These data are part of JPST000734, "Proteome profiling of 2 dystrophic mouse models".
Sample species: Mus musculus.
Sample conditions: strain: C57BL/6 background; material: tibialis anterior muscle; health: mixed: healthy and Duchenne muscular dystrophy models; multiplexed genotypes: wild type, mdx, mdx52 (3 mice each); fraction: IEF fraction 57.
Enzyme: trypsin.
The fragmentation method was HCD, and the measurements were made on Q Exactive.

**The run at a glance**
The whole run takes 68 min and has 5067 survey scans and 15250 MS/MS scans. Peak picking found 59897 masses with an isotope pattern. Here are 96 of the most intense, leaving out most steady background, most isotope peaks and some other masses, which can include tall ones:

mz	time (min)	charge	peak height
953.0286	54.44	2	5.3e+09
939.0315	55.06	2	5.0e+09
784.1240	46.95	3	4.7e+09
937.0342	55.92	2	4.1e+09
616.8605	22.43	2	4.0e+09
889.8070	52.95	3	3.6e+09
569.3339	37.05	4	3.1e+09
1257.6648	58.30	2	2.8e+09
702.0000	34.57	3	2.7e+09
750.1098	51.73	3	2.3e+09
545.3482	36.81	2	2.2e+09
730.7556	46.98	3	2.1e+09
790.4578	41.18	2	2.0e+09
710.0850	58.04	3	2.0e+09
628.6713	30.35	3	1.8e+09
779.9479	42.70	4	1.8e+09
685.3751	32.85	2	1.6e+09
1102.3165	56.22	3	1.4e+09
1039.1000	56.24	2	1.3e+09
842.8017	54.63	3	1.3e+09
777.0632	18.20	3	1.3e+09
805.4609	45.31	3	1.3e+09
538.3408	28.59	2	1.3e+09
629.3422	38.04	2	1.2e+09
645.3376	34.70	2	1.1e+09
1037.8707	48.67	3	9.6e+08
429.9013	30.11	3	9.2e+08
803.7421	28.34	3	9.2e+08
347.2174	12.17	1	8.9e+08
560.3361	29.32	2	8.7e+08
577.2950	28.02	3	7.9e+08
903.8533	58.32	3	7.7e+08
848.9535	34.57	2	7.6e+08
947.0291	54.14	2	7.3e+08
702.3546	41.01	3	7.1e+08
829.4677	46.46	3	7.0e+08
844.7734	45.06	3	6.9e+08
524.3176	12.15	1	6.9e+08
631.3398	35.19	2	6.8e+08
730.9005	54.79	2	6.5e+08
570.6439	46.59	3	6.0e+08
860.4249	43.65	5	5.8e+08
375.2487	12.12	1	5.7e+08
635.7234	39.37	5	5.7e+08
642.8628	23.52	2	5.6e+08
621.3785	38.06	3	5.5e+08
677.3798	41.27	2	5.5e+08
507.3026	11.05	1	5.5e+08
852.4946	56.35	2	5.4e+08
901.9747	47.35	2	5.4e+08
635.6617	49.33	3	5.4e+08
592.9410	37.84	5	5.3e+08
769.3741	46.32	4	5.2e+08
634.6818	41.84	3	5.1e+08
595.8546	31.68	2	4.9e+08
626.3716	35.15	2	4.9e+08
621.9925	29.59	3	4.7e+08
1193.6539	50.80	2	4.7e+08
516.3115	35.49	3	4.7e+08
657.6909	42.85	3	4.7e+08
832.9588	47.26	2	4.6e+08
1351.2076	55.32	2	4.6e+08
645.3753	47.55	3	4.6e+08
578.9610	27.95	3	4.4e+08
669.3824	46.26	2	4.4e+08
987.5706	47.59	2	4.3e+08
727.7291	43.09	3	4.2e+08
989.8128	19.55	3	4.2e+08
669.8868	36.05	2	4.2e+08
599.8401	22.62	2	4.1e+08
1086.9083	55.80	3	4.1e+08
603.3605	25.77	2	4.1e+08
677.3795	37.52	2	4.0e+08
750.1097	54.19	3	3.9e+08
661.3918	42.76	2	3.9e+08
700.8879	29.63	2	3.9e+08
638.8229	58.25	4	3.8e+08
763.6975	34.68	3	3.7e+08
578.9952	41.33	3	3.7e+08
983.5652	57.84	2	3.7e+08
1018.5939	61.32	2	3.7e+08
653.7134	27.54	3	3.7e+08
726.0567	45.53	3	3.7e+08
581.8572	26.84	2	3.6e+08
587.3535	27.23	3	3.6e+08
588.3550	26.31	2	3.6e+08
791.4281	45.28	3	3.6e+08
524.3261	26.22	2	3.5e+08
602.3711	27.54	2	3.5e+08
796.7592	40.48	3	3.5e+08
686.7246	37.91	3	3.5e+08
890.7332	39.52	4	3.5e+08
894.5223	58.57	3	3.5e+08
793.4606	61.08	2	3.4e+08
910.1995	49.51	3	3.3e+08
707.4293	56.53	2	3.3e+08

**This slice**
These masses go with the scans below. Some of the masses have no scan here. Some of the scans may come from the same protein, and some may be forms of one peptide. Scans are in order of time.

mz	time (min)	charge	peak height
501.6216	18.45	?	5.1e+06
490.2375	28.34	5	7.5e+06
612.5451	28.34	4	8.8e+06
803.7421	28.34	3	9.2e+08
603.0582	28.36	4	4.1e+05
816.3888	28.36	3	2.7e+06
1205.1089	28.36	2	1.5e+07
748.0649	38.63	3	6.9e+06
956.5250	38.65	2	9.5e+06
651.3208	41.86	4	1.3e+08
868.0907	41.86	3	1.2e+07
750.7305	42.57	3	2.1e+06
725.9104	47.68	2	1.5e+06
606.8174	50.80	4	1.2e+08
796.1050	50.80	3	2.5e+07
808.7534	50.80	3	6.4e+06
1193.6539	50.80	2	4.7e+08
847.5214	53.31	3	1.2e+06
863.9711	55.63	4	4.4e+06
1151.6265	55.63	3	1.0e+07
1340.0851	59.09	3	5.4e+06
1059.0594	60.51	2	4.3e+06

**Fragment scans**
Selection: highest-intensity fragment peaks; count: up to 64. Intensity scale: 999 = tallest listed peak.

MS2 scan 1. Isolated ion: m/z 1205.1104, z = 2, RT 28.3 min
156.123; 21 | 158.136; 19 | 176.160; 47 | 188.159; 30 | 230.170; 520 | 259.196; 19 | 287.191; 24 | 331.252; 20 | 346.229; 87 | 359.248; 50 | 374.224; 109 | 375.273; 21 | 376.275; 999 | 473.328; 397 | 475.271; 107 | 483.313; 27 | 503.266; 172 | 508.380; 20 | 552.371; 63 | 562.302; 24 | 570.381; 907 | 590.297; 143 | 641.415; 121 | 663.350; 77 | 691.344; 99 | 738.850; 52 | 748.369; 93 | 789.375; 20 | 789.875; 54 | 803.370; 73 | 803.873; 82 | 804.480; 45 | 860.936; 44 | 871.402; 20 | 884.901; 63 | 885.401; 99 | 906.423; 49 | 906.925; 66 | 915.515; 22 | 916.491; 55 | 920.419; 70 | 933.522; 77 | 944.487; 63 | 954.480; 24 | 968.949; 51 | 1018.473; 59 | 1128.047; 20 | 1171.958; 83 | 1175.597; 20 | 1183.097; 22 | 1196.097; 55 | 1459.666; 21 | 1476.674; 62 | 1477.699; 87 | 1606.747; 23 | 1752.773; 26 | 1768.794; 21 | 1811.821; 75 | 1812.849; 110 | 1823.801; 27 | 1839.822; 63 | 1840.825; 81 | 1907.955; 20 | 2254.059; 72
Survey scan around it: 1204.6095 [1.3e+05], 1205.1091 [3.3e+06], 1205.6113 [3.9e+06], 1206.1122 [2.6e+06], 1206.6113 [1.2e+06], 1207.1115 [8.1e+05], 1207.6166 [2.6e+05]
Top candidate: [+229.1629]-GSESTGPVTC[+57.0215]RDEYAPPK[+229.1629], probability 0.99
Labelled peaks: {"230.170": "whole tag", "259.196": "a1", "287.191": "b1", "346.229": "a2", "359.248": "y1-NH3", "374.224": "b2", "376.275": "y1", "473.328": "y2", "475.271": "a3", "503.266": "b3", "552.371": "y3-H2O", "562.302": "a4", "570.381": "y3", "590.297": "b4", "641.415": "y4", "663.350": "a5", "691.344": "b5", "738.850": "b12^2", "748.369": "b6", "803.370": "b13^2", "803.873": "b13^2 iso1", "804.480": "y5", "884.901": "b14^2", "885.401": "b14^2 iso1", "915.515": "y6-H2O", "916.491": "y6-NH3", "920.419": "b15^2", "933.522": "y6", "944.487": "b8", "968.949": "b16^2", "1196.097": "prec-H2O^2", "1459.666": "b12-NH3", "1768.794": "b14", "1839.822": "b15", "1840.825": "b15 iso1"}

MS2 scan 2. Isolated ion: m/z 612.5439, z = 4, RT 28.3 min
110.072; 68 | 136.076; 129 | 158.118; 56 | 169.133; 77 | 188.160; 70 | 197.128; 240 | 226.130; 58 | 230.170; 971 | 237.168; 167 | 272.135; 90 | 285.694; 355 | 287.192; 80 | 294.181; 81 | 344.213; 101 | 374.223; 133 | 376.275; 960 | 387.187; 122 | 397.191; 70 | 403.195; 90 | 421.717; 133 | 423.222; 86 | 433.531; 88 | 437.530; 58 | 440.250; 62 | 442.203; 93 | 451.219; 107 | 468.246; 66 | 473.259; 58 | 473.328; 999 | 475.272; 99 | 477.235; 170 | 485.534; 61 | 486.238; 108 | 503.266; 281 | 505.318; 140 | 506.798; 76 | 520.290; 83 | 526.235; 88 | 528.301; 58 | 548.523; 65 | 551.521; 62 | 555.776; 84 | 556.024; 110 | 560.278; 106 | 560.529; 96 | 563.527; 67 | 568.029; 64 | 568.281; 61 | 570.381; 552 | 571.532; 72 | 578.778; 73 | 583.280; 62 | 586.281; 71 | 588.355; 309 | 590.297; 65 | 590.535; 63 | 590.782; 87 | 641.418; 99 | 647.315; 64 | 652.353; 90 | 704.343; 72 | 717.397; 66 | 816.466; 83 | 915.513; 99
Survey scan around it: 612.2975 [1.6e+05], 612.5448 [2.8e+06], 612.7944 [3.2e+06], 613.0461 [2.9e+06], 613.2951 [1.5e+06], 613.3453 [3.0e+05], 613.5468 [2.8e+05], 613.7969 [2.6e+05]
Compared with scan 1, the neutral mass is about 37.94 Da heavier. Shared peaks include that scan's b1, b2, b3, b4, y1, y2, y3 and y4.
Top candidate: [+229.1629]-GSESTGPVTC[+57.0215]RDEYAPPK[+229.1629] + a calcium ion in place of two protons (+37.947 Da) (site open), probability 0.90
Labelled peaks: {"136.076": "imm Y", "169.133": "int. PV-CO", "197.128": "int. PV", "230.170": "whole tag", "237.168": "y2^2", "272.135": "int. RD", "285.694": "y3^2", "287.192": "b1", "374.223": "b2", "376.275": "y1", "473.328": "y2", "475.272": "a3", "477.235": "y6-H2O^2", "486.238": "y6^2", "503.266": "b3", "570.381": "y3", "586.281": "y13^3", "590.297": "b4", "641.418": "y4"}

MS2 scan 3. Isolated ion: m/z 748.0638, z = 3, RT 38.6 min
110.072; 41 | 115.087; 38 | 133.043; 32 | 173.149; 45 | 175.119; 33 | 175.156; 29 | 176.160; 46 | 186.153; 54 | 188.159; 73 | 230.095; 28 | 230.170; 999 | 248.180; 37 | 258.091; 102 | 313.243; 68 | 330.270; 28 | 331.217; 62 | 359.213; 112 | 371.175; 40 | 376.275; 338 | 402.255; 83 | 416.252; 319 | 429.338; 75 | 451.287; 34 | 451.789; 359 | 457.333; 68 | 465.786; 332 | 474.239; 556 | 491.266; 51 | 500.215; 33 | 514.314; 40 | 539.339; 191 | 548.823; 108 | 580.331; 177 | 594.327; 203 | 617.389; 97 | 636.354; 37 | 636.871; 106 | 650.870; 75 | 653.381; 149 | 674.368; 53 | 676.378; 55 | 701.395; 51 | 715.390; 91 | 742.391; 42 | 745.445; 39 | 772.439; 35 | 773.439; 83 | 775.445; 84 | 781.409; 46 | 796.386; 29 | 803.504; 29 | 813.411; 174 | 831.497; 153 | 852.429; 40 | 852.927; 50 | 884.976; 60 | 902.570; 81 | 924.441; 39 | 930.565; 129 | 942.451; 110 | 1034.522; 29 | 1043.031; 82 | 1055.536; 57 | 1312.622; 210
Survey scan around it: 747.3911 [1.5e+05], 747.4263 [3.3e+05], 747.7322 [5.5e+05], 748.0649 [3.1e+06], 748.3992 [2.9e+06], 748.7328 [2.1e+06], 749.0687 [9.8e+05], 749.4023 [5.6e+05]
Top candidate: [+229.1629]-EN[+0.9840]K[+229.1629]VPC[+57.0215]LEC[+57.0215]NYK[+229.1629], probability 0.99
Labelled peaks: {"133.043": "imm C(cam)", "230.095": "int. PC[+57.0215]-CO", "230.170": "whole tag", "258.091": "int. PC[+57.0215]", "331.217": "a1", "359.213": "b1", "371.175": "int. PC[+57.0215]L", "376.275": "y1", "416.252": "b3^2", "429.338": "int. K[+229.1629]V-CO", "457.333": "int. K[+229.1629]V", "465.786": "b4^2", "474.239": "b2", "500.215": "int. PC[+57.0215]LE", "514.314": "b5^2", "539.339": "y2", "594.327": "b6^2", "636.354": "y3-NH3", "650.870": "b7^2", "653.381": "y3", "715.390": "b8^2", "742.391": "prec-NH3^3", "796.386": "y4-NH3", "803.504": "a3", "813.411": "y4", "831.497": "b3", "852.429": "b10^2", "852.927": "b10^2 iso1", "884.976": "y10^2", "902.570": "a4", "924.441": "y5-H2O", "930.565": "b4", "942.451": "y5", "1055.536": "y6", "1312.622": "y8"}

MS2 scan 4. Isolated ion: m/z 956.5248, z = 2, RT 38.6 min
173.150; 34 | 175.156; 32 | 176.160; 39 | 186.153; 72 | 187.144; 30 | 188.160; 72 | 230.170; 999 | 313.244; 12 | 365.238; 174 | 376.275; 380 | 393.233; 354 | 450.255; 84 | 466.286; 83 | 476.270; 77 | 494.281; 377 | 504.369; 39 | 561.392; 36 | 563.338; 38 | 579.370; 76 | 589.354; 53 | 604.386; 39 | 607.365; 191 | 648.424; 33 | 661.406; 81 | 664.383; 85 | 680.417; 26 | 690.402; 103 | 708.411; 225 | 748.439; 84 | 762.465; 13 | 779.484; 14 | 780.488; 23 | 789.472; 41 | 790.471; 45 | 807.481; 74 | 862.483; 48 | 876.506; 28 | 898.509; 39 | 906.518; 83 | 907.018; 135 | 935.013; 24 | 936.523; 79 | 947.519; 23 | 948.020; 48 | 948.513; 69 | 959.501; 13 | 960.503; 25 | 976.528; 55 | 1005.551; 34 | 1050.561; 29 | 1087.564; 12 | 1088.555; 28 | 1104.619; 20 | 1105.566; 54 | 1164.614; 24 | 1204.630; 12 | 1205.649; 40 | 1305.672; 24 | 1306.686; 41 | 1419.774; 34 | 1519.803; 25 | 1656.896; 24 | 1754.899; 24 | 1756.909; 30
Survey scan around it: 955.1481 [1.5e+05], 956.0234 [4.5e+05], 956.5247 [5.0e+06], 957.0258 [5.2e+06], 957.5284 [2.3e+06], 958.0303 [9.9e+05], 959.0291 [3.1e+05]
Top candidate: [+229.1629]-YTLTVENNSGK[+100.0160]K[+229.1629], probability 0.90
Labelled peaks: {"230.170": "whole tag", "365.238": "a1", "376.275": "y1", "393.233": "b1", "466.286": "a2", "476.270": "b2-H2O", "494.281": "b2", "579.370": "a3", "589.354": "b3-H2O", "604.386": "y2", "607.365": "b3", "661.406": "y3", "680.417": "a4", "690.402": "b4-H2O", "708.411": "b4", "748.439": "y4", "779.484": "a5", "789.472": "b5-H2O", "807.481": "b5", "862.483": "y5", "936.523": "b6", "947.519": "prec-H2O^2", "948.020": "prec-H2O^2 iso1", "948.513": "prec-H2O^2 iso2", "959.501": "y6-NH3", "976.528": "y6", "1050.561": "b7", "1087.564": "y7-H2O", "1105.566": "y7", "1164.614": "b8", "1204.630": "y8", "1305.672": "y9", "1519.803": "y11"}

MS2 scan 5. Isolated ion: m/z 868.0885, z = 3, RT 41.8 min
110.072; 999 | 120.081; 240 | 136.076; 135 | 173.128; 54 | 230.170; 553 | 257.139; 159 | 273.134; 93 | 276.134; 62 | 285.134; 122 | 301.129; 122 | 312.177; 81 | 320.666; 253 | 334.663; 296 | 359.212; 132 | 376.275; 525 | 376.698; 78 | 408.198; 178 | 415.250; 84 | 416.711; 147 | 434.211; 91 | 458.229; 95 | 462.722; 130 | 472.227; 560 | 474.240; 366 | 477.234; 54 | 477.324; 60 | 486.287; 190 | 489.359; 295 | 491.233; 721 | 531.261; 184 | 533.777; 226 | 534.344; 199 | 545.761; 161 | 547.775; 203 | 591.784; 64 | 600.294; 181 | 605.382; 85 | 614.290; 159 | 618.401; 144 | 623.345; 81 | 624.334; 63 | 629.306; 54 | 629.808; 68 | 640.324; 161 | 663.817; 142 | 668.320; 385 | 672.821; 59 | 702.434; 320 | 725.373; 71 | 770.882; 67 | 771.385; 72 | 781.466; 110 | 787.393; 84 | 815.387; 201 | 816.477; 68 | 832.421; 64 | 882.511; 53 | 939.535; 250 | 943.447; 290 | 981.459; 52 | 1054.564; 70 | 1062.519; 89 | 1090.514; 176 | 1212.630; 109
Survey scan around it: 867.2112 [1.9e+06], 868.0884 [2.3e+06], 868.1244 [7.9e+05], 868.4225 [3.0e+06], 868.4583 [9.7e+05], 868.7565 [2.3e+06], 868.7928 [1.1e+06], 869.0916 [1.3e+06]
Top candidate: [+229.1629]-EN[+0.9840]GHFQFHYSADGTYELK[+229.1629], probability 0.99
Labelled peaks: {"110.072": "imm H", "120.081": "imm F", "136.076": "imm Y", "230.170": "whole tag", "257.139": "int. HF-CO", "273.134": "int. HY-CO", "276.134": "int. FQ", "285.134": "int. HF", "301.129": "int. HY", "334.663": "b4^2", "359.212": "b1", "376.275": "y1", "408.198": "b5^2", "472.227": "b6^2", "474.240": "b2", "489.359": "y2", "531.261": "b3", "545.761": "b7^2", "614.290": "b8^2", "618.401": "y3", "640.324": "a4", "668.320": "b4", "781.466": "y4", "787.393": "a5", "815.387": "b5", "882.511": "y5", "939.535": "y6", "943.447": "b6", "1054.564": "y7", "1062.519": "a7", "1090.514": "b7", "1212.630": "y9"}

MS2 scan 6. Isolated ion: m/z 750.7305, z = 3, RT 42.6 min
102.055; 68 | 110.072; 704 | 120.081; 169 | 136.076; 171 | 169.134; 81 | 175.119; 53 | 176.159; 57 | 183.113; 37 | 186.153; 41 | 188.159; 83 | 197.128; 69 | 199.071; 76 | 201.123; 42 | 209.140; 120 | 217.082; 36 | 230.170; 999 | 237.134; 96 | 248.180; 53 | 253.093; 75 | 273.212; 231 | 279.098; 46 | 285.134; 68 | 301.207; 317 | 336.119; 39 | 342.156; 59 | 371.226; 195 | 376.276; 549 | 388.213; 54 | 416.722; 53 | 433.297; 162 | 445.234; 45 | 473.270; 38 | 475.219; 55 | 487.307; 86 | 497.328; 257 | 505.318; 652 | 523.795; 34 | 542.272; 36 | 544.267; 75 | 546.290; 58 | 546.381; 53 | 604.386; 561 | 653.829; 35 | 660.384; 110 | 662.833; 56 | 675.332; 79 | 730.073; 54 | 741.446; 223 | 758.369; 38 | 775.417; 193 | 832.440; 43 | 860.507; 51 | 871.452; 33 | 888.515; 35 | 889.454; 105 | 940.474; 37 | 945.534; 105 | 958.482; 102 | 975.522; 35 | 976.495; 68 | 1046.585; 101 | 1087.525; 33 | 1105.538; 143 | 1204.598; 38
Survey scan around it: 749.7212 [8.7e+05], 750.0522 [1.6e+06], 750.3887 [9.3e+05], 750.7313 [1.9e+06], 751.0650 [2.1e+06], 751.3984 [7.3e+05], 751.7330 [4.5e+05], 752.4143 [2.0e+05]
Top candidate: [+229.1629]-APVYDGGSEVTGFHVEK[+229.1629], probability 0.99
Labelled peaks: {"102.055": "imm E", "110.072": "imm H", "120.081": "imm F", "136.076": "imm Y", "169.134": "int. PV-CO", "183.113": "int. VT-H2O", "197.128": "int. PV", "199.071": "int. SE-H2O", "201.123": "int. VT", "209.140": "int. HV-CO", "217.082": "int. SE", "230.170": "whole tag", "237.134": "int. HV", "273.212": "a1", "279.098": "int. YD", "285.134": "int. FH", "301.207": "b1", "336.119": "int. YDG", "342.156": "int. GFH", "371.226": "y4^2", "376.276": "y1", "473.270": "y6^2", "475.219": "int. PVYD", "487.307": "y2-H2O", "497.328": "b3", "505.318": "y2", "523.795": "y7^2", "604.386": "y3", "741.446": "y4", "775.417": "b5", "832.440": "b6", "871.452": "b7-H2O", "888.515": "y5", "889.454": "b7", "945.534": "y6", "958.482": "b8-H2O", "976.495": "b8", "1046.585": "y7", "1087.525": "b9-H2O", "1105.538": "b9", "1204.598": "b10"}

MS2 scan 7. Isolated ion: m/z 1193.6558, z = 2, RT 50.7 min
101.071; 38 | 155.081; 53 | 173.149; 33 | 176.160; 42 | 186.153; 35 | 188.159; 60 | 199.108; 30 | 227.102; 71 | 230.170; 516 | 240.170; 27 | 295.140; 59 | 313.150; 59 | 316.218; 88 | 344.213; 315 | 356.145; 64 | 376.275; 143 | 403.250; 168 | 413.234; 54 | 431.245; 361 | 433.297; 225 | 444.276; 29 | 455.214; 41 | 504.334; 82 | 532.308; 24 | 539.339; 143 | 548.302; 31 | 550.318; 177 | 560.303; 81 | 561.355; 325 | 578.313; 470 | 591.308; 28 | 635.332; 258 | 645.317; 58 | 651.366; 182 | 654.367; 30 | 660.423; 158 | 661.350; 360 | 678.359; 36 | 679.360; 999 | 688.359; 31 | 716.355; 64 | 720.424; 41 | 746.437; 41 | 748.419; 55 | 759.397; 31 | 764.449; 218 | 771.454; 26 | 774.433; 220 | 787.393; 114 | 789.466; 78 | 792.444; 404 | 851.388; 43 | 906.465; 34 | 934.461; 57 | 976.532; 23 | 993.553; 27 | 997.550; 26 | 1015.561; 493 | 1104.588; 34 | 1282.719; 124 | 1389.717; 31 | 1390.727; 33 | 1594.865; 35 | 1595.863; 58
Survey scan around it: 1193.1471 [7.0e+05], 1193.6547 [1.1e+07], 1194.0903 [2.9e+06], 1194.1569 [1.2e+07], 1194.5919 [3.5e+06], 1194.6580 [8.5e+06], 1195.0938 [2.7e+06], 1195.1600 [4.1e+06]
Top candidate: [+229.1629]-NSFTIPSQPGIPEEVGAGK[+229.1629], probability 0.99
Labelled peaks: {"101.071": "imm Q", "155.081": "int. PG", "199.108": "int. PE-CO", "227.102": "int. PE", "230.170": "whole tag", "295.140": "int. PSQ-H2O", "313.150": "int. PSQ", "316.218": "a1", "344.213": "b1", "356.145": "int. PEE", "376.275": "y1", "403.250": "a2", "413.234": "b2-H2O", "431.245": "b2", "433.297": "y2", "455.214": "int. PEEV", "504.334": "y3", "550.318": "a3", "560.303": "b3-H2O", "561.355": "y4", "578.313": "b3", "651.366": "a4", "660.423": "y5", "661.350": "b4-H2O", "679.360": "b4", "764.449": "a5", "771.454": "y6-H2O", "774.433": "b5-H2O", "789.466": "y6", "792.444": "b5", "976.532": "b7", "997.550": "y8-H2O", "1015.561": "y8", "1104.588": "b8", "1282.719": "y11", "1594.865": "y14", "1595.863": "y14 iso1"}

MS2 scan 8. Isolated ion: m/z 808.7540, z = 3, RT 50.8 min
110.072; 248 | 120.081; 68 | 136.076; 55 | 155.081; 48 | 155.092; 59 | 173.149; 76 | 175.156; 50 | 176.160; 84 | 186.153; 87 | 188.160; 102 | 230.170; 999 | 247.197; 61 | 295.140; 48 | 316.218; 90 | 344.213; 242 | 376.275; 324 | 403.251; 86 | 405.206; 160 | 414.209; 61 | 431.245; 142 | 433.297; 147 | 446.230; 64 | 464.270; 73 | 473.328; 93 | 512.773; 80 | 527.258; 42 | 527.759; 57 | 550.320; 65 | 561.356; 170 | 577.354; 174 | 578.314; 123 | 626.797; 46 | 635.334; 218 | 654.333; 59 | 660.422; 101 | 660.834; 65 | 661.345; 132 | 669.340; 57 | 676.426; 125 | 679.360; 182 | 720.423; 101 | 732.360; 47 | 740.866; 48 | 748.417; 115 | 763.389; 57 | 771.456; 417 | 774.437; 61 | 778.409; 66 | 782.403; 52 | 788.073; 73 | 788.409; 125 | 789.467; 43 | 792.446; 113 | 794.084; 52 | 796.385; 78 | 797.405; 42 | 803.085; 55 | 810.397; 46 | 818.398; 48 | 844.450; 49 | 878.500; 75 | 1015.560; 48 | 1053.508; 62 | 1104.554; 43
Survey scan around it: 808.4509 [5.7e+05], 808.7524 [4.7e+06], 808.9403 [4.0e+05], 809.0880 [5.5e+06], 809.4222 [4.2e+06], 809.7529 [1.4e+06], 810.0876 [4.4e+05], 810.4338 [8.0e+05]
Against scan 7, the neutral mass is about 37.94 Da heavier. Recurring here: that scan's b3, b4, b5, y1, y2, y4, y5 and y6. Moved by the same mass: scan 7's y8 to 1053.508.
Top candidate: [+229.1629]-NSFTIPSQPGIPEEVGAGK[+229.1629] with a calcium ion in place of two protons (+37.947 Da) (unlocalised), probability 0.90
Labelled peaks: {"120.081": "imm F", "230.170": "whole tag", "316.218": "a1", "344.213": "b1", "376.275": "y1", "403.251": "a2", "431.245": "b2", "433.297": "y2", "527.258": "y8^2", "550.320": "a3", "561.356": "y4", "578.314": "b3", "660.422": "y5", "660.834": "y11^2", "661.345": "b4-H2O", "679.360": "b4", "771.456": "y6-H2O", "774.437": "b5-H2O", "789.467": "y6", "792.446": "b5", "803.085": "prec-NH3^3", "1053.508": "y8"}

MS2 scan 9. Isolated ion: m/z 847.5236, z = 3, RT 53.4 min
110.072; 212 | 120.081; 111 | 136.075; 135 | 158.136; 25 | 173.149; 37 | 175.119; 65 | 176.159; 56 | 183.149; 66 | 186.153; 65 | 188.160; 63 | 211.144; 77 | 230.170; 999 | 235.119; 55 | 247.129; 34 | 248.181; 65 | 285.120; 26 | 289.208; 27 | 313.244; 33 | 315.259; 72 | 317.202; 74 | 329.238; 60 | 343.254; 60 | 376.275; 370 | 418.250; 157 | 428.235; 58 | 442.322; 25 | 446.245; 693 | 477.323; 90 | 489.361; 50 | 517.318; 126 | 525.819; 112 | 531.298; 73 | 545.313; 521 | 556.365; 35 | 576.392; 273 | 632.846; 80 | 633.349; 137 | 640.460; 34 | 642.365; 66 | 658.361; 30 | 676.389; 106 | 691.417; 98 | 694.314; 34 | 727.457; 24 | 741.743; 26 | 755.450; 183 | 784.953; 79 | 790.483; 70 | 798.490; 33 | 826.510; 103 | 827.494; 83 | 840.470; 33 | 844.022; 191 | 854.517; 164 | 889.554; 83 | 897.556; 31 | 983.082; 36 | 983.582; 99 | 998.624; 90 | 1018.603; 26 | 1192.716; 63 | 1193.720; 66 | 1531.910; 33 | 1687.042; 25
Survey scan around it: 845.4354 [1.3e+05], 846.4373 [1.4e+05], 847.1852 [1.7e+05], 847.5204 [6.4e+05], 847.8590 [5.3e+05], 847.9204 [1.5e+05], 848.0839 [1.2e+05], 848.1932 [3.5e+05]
Top candidate: [+229.1629]-SEVPLVPTK[+229.1629]LEVVDVTK[+229.1629], probability 0.99
Labelled peaks: {"183.149": "int. PL-CO", "211.144": "int. PL", "230.170": "whole tag", "289.208": "a1", "317.202": "b1", "376.275": "y1", "418.250": "a2", "428.235": "b2-H2O", "446.245": "b2", "477.323": "y2", "517.318": "a3", "545.313": "b3", "556.365": "int. PTK[+229.1629]", "576.392": "y3", "642.365": "b4", "691.417": "y4", "727.457": "a5", "755.450": "b5", "790.483": "y5", "798.490": "int. PTK[+229.1629]LE", "826.510": "b11^2", "844.022": "y11^2", "854.517": "b6", "889.554": "y6", "897.556": "int. PTK[+229.1629]LEV", "983.082": "b14^2", "998.624": "y14^2", "1018.603": "y7", "1687.042": "y11"}

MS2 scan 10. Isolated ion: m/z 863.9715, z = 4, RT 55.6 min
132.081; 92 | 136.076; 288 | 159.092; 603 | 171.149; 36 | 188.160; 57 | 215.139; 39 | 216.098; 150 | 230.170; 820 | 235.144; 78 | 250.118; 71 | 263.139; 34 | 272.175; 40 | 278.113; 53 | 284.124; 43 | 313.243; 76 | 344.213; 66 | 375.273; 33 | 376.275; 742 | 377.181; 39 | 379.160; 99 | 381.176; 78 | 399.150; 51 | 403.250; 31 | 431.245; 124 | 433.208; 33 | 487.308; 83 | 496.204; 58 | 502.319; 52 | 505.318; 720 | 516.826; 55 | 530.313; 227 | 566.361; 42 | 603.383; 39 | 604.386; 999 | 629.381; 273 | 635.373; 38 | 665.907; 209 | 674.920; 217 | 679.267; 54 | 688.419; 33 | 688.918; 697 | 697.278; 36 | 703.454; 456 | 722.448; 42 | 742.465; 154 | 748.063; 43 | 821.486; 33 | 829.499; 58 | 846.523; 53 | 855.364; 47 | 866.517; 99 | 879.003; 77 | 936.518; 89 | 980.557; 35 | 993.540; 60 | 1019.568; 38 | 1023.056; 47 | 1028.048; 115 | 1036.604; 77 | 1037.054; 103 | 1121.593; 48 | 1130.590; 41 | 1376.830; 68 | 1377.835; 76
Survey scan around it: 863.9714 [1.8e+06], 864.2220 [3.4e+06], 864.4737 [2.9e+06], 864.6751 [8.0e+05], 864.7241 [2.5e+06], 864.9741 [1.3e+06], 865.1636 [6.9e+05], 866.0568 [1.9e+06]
Top candidate: [+229.1629]-NSVVISW[+3.9949]K[+229.1629]PPADDGGSWITNYVVEK[+229.1629], probability 0.90
Labelled peaks: {"136.076": "imm Y", "159.092": "imm W", "215.139": "int. IT", "216.098": "int. TN", "230.170": "whole tag", "235.144": "int. YV-CO", "250.118": "int. SW[+3.9949]-CO", "263.139": "int. YV", "278.113": "int. SW[+3.9949]", "284.124": "int. PAD", "344.213": "b1", "376.275": "y1", "377.181": "int. NYV", "379.160": "int. TNY", "381.176": "int. PPAD", "399.150": "int. PADD", "403.250": "a2", "431.245": "b2", "487.308": "y2-H2O", "496.204": "int. PPADD", "502.319": "a3", "505.318": "y2", "530.313": "b3", "604.386": "y3", "629.381": "b4", "635.373": "int. SW[+3.9949]K[+229.1629]", "688.918": "b8^2", "703.454": "y4", "742.465": "b5", "821.486": "b11^2", "829.499": "b6", "866.517": "y5", "879.003": "b12^2", "936.518": "b13^2", "980.557": "y6", "993.540": "b15^2", "1019.568": "b7", "1028.048": "b16-H2O^2", "1037.054": "b16^2", "1376.830": "b8", "1377.835": "b8 iso1"}

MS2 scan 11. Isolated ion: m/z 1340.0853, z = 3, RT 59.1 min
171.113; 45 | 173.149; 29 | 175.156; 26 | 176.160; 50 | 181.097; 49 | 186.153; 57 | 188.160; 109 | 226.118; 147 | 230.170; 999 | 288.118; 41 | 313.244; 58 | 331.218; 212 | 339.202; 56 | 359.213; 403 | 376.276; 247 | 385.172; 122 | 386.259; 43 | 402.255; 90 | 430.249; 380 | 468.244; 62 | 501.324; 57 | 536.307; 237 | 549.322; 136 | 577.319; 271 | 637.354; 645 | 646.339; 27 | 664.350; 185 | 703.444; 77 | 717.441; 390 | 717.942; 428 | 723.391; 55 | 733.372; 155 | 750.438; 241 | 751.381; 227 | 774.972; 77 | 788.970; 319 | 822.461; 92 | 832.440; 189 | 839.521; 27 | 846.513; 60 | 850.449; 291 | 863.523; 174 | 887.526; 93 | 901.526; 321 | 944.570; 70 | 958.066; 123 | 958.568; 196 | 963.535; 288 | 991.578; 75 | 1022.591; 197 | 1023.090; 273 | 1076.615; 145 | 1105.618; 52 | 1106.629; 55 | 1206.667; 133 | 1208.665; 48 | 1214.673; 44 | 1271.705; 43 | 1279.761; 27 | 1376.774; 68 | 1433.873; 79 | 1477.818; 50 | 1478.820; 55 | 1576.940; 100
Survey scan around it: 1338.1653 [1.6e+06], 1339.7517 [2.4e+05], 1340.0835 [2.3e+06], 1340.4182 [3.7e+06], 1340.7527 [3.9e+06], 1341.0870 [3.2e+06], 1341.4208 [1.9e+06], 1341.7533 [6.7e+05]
Top candidate: [+229.1629]-EAFSSVIIK[+229.1629]E[+14.0157]PQIEPTADLTGITNQLITC[+57.0215]K[+229.1629], probability 0.90
Labelled peaks: {"171.113": "int. GI", "226.118": "int. PQ", "230.170": "whole tag", "288.118": "int. TAD", "331.218": "a1", "339.202": "int. PQI", "359.213": "b1", "376.276": "y1", "385.172": "int. PTAD", "402.255": "a2", "430.249": "b2", "468.244": "int. PQIE", "501.324": "int. K[+229.1629]E[+14.0157]", "536.307": "y2", "549.322": "a3", "577.319": "b3", "637.354": "y3", "646.339": "b4-H2O", "664.350": "b4", "717.441": "b9^2", "717.942": "b9^2 iso1", "723.391": "a5", "733.372": "b5-H2O", "750.438": "y4", "751.381": "b5", "788.970": "b10^2", "822.461": "a6", "832.440": "b6-H2O", "850.449": "b6", "863.523": "y5", "901.526": "b12^2", "958.066": "b13^2", "958.568": "b13^2 iso1", "963.535": "b7", "991.578": "y6", "1022.591": "b14^2", "1023.090": "b14^2 iso1", "1076.615": "b8", "1105.618": "y7", "1106.629": "y7 iso1", "1206.667": "y8", "1214.673": "b18^2", "1376.774": "y10", "1433.873": "b9", "1477.818": "y11", "1478.820": "y11 iso1", "1576.940": "b10"}

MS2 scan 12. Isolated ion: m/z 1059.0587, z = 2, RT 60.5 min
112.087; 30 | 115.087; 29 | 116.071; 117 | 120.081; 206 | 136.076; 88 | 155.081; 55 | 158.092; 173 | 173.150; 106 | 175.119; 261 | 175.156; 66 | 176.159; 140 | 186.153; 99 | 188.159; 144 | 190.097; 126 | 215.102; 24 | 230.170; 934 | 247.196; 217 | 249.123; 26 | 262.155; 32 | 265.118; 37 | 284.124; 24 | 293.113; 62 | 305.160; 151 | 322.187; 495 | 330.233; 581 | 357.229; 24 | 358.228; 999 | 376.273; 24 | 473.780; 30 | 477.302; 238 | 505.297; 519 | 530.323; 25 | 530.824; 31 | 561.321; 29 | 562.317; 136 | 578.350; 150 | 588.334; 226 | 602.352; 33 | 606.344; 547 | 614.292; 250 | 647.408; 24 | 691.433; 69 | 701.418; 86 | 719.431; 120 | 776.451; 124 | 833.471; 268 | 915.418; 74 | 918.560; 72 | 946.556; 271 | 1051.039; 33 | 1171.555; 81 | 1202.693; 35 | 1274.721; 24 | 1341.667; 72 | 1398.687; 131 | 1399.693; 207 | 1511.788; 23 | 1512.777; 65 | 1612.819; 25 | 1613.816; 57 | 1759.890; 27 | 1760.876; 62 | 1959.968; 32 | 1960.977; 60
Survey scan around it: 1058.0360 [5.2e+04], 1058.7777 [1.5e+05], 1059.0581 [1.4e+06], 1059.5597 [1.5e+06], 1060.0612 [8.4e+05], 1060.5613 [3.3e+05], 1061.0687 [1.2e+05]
Top candidate: [+229.1629]-QFTIGGLLE[+14.0157]ATEYEFR, probability 0.90
Labelled peaks: {"112.087": "imm R-NH3", "120.081": "imm F", "136.076": "imm Y", "158.092": "y1-NH3", "175.119": "y1", "215.102": "int. E[+14.0157]A", "230.170": "whole tag", "249.123": "int. FT", "265.118": "int. EY-CO", "293.113": "int. EY", "305.160": "y2-NH3", "322.187": "y2", "330.233": "a1", "358.228": "b1", "477.302": "a2", "505.297": "b2", "578.350": "a3", "588.334": "b3-H2O", "606.344": "b3", "614.292": "y4", "691.433": "a4", "701.418": "b4-H2O", "719.431": "b4", "776.451": "b5", "833.471": "b6", "915.418": "y7", "918.560": "a7", "946.556": "b7", "1171.555": "y9", "1202.693": "b9", "1341.667": "y11", "1398.687": "y12", "1399.693": "y12 iso1", "1612.819": "y14", "1759.890": "y15"}

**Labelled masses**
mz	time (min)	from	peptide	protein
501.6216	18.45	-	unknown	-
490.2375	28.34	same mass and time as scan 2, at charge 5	[+229.1629]-GSESTGPVTC[+57.0215]RDEYAPPK[+229.1629] with a calcium ion in place of two protons (+37.947 Da); the site is not settled	Ttn
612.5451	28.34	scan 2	[+229.1629]-GSESTGPVTC[+57.0215]RDEYAPPK[+229.1629], carrying a calcium ion in place of two protons (+37.947 Da) at an undetermined site	Ttn
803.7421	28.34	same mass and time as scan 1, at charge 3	[+229.1629]-GSESTGPVTC[+57.0215]RDEYAPPK[+229.1629]	Ttn
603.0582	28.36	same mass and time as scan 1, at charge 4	[+229.1629]-GSESTGPVTC[+57.0215]RDEYAPPK[+229.1629]	Ttn
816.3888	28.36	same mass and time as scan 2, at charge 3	[+229.1629]-GSESTGPVTC[+57.0215]RDEYAPPK[+229.1629] and a calcium ion in place of two protons (+37.947 Da), position not fixed by the fragments	Ttn
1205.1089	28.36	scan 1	[+229.1629]-GSESTGPVTC[+57.0215]RDEYAPPK[+229.1629]	Ttn
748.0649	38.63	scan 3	[+229.1629]-EN[+0.9840]K[+229.1629]VPC[+57.0215]LEC[+57.0215]NYK[+229.1629]	Ttn
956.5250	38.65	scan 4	[+229.1629]-YTLTVENNSGK[+100.0160]K[+229.1629]	Ttn
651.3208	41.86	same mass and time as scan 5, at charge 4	[+229.1629]-EN[+0.9840]GHFQFHYSADGTYELK[+229.1629]	Ttn
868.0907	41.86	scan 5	[+229.1629]-EN[+0.9840]GHFQFHYSADGTYELK[+229.1629]	Ttn
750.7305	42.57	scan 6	[+229.1629]-APVYDGGSEVTGFHVEK[+229.1629]	Ttn
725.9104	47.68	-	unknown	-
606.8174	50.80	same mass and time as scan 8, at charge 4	[+229.1629]-NSFTIPSQPGIPEEVGAGK[+229.1629] + a calcium ion in place of two protons (+37.947 Da) (site open)	Ttn
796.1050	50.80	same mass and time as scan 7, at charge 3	[+229.1629]-NSFTIPSQPGIPEEVGAGK[+229.1629]	Ttn
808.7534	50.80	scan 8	[+229.1629]-NSFTIPSQPGIPEEVGAGK[+229.1629] with a calcium ion in place of two protons (+37.947 Da) (unlocalised)	Ttn
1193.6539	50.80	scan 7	[+229.1629]-NSFTIPSQPGIPEEVGAGK[+229.1629]	Ttn
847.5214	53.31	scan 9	[+229.1629]-SEVPLVPTK[+229.1629]LEVVDVTK[+229.1629]	Ttn
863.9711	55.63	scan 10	[+229.1629]-NSVVISW[+3.9949]K[+229.1629]PPADDGGSWITNYVVEK[+229.1629]	Ttn
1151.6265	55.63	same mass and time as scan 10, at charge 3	[+229.1629]-NSVVISW[+3.9949]K[+229.1629]PPADDGGSWITNYVVEK[+229.1629]	Ttn
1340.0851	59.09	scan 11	[+229.1629]-EAFSSVIIK[+229.1629]E[+14.0157]PQIEPTADLTGITNQLITC[+57.0215]K[+229.1629]	Ttn
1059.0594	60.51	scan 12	[+229.1629]-QFTIGGLLE[+14.0157]ATEYEFR	Ttn

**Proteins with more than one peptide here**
- Scans 1, 2, 3, 4, 5, 6, 7, 8, 9, 10, 11 and 12: 10 peptides of Titin (Ttn, A2ASS6). These scans cover residues 29568-29584, 30215-30226, 30420-30449, 30679-30690, 30817-30834, 31024-31042, 31421-31437, 32278-32293, 32527-32551 and 34549-34566 of its 35213 residues.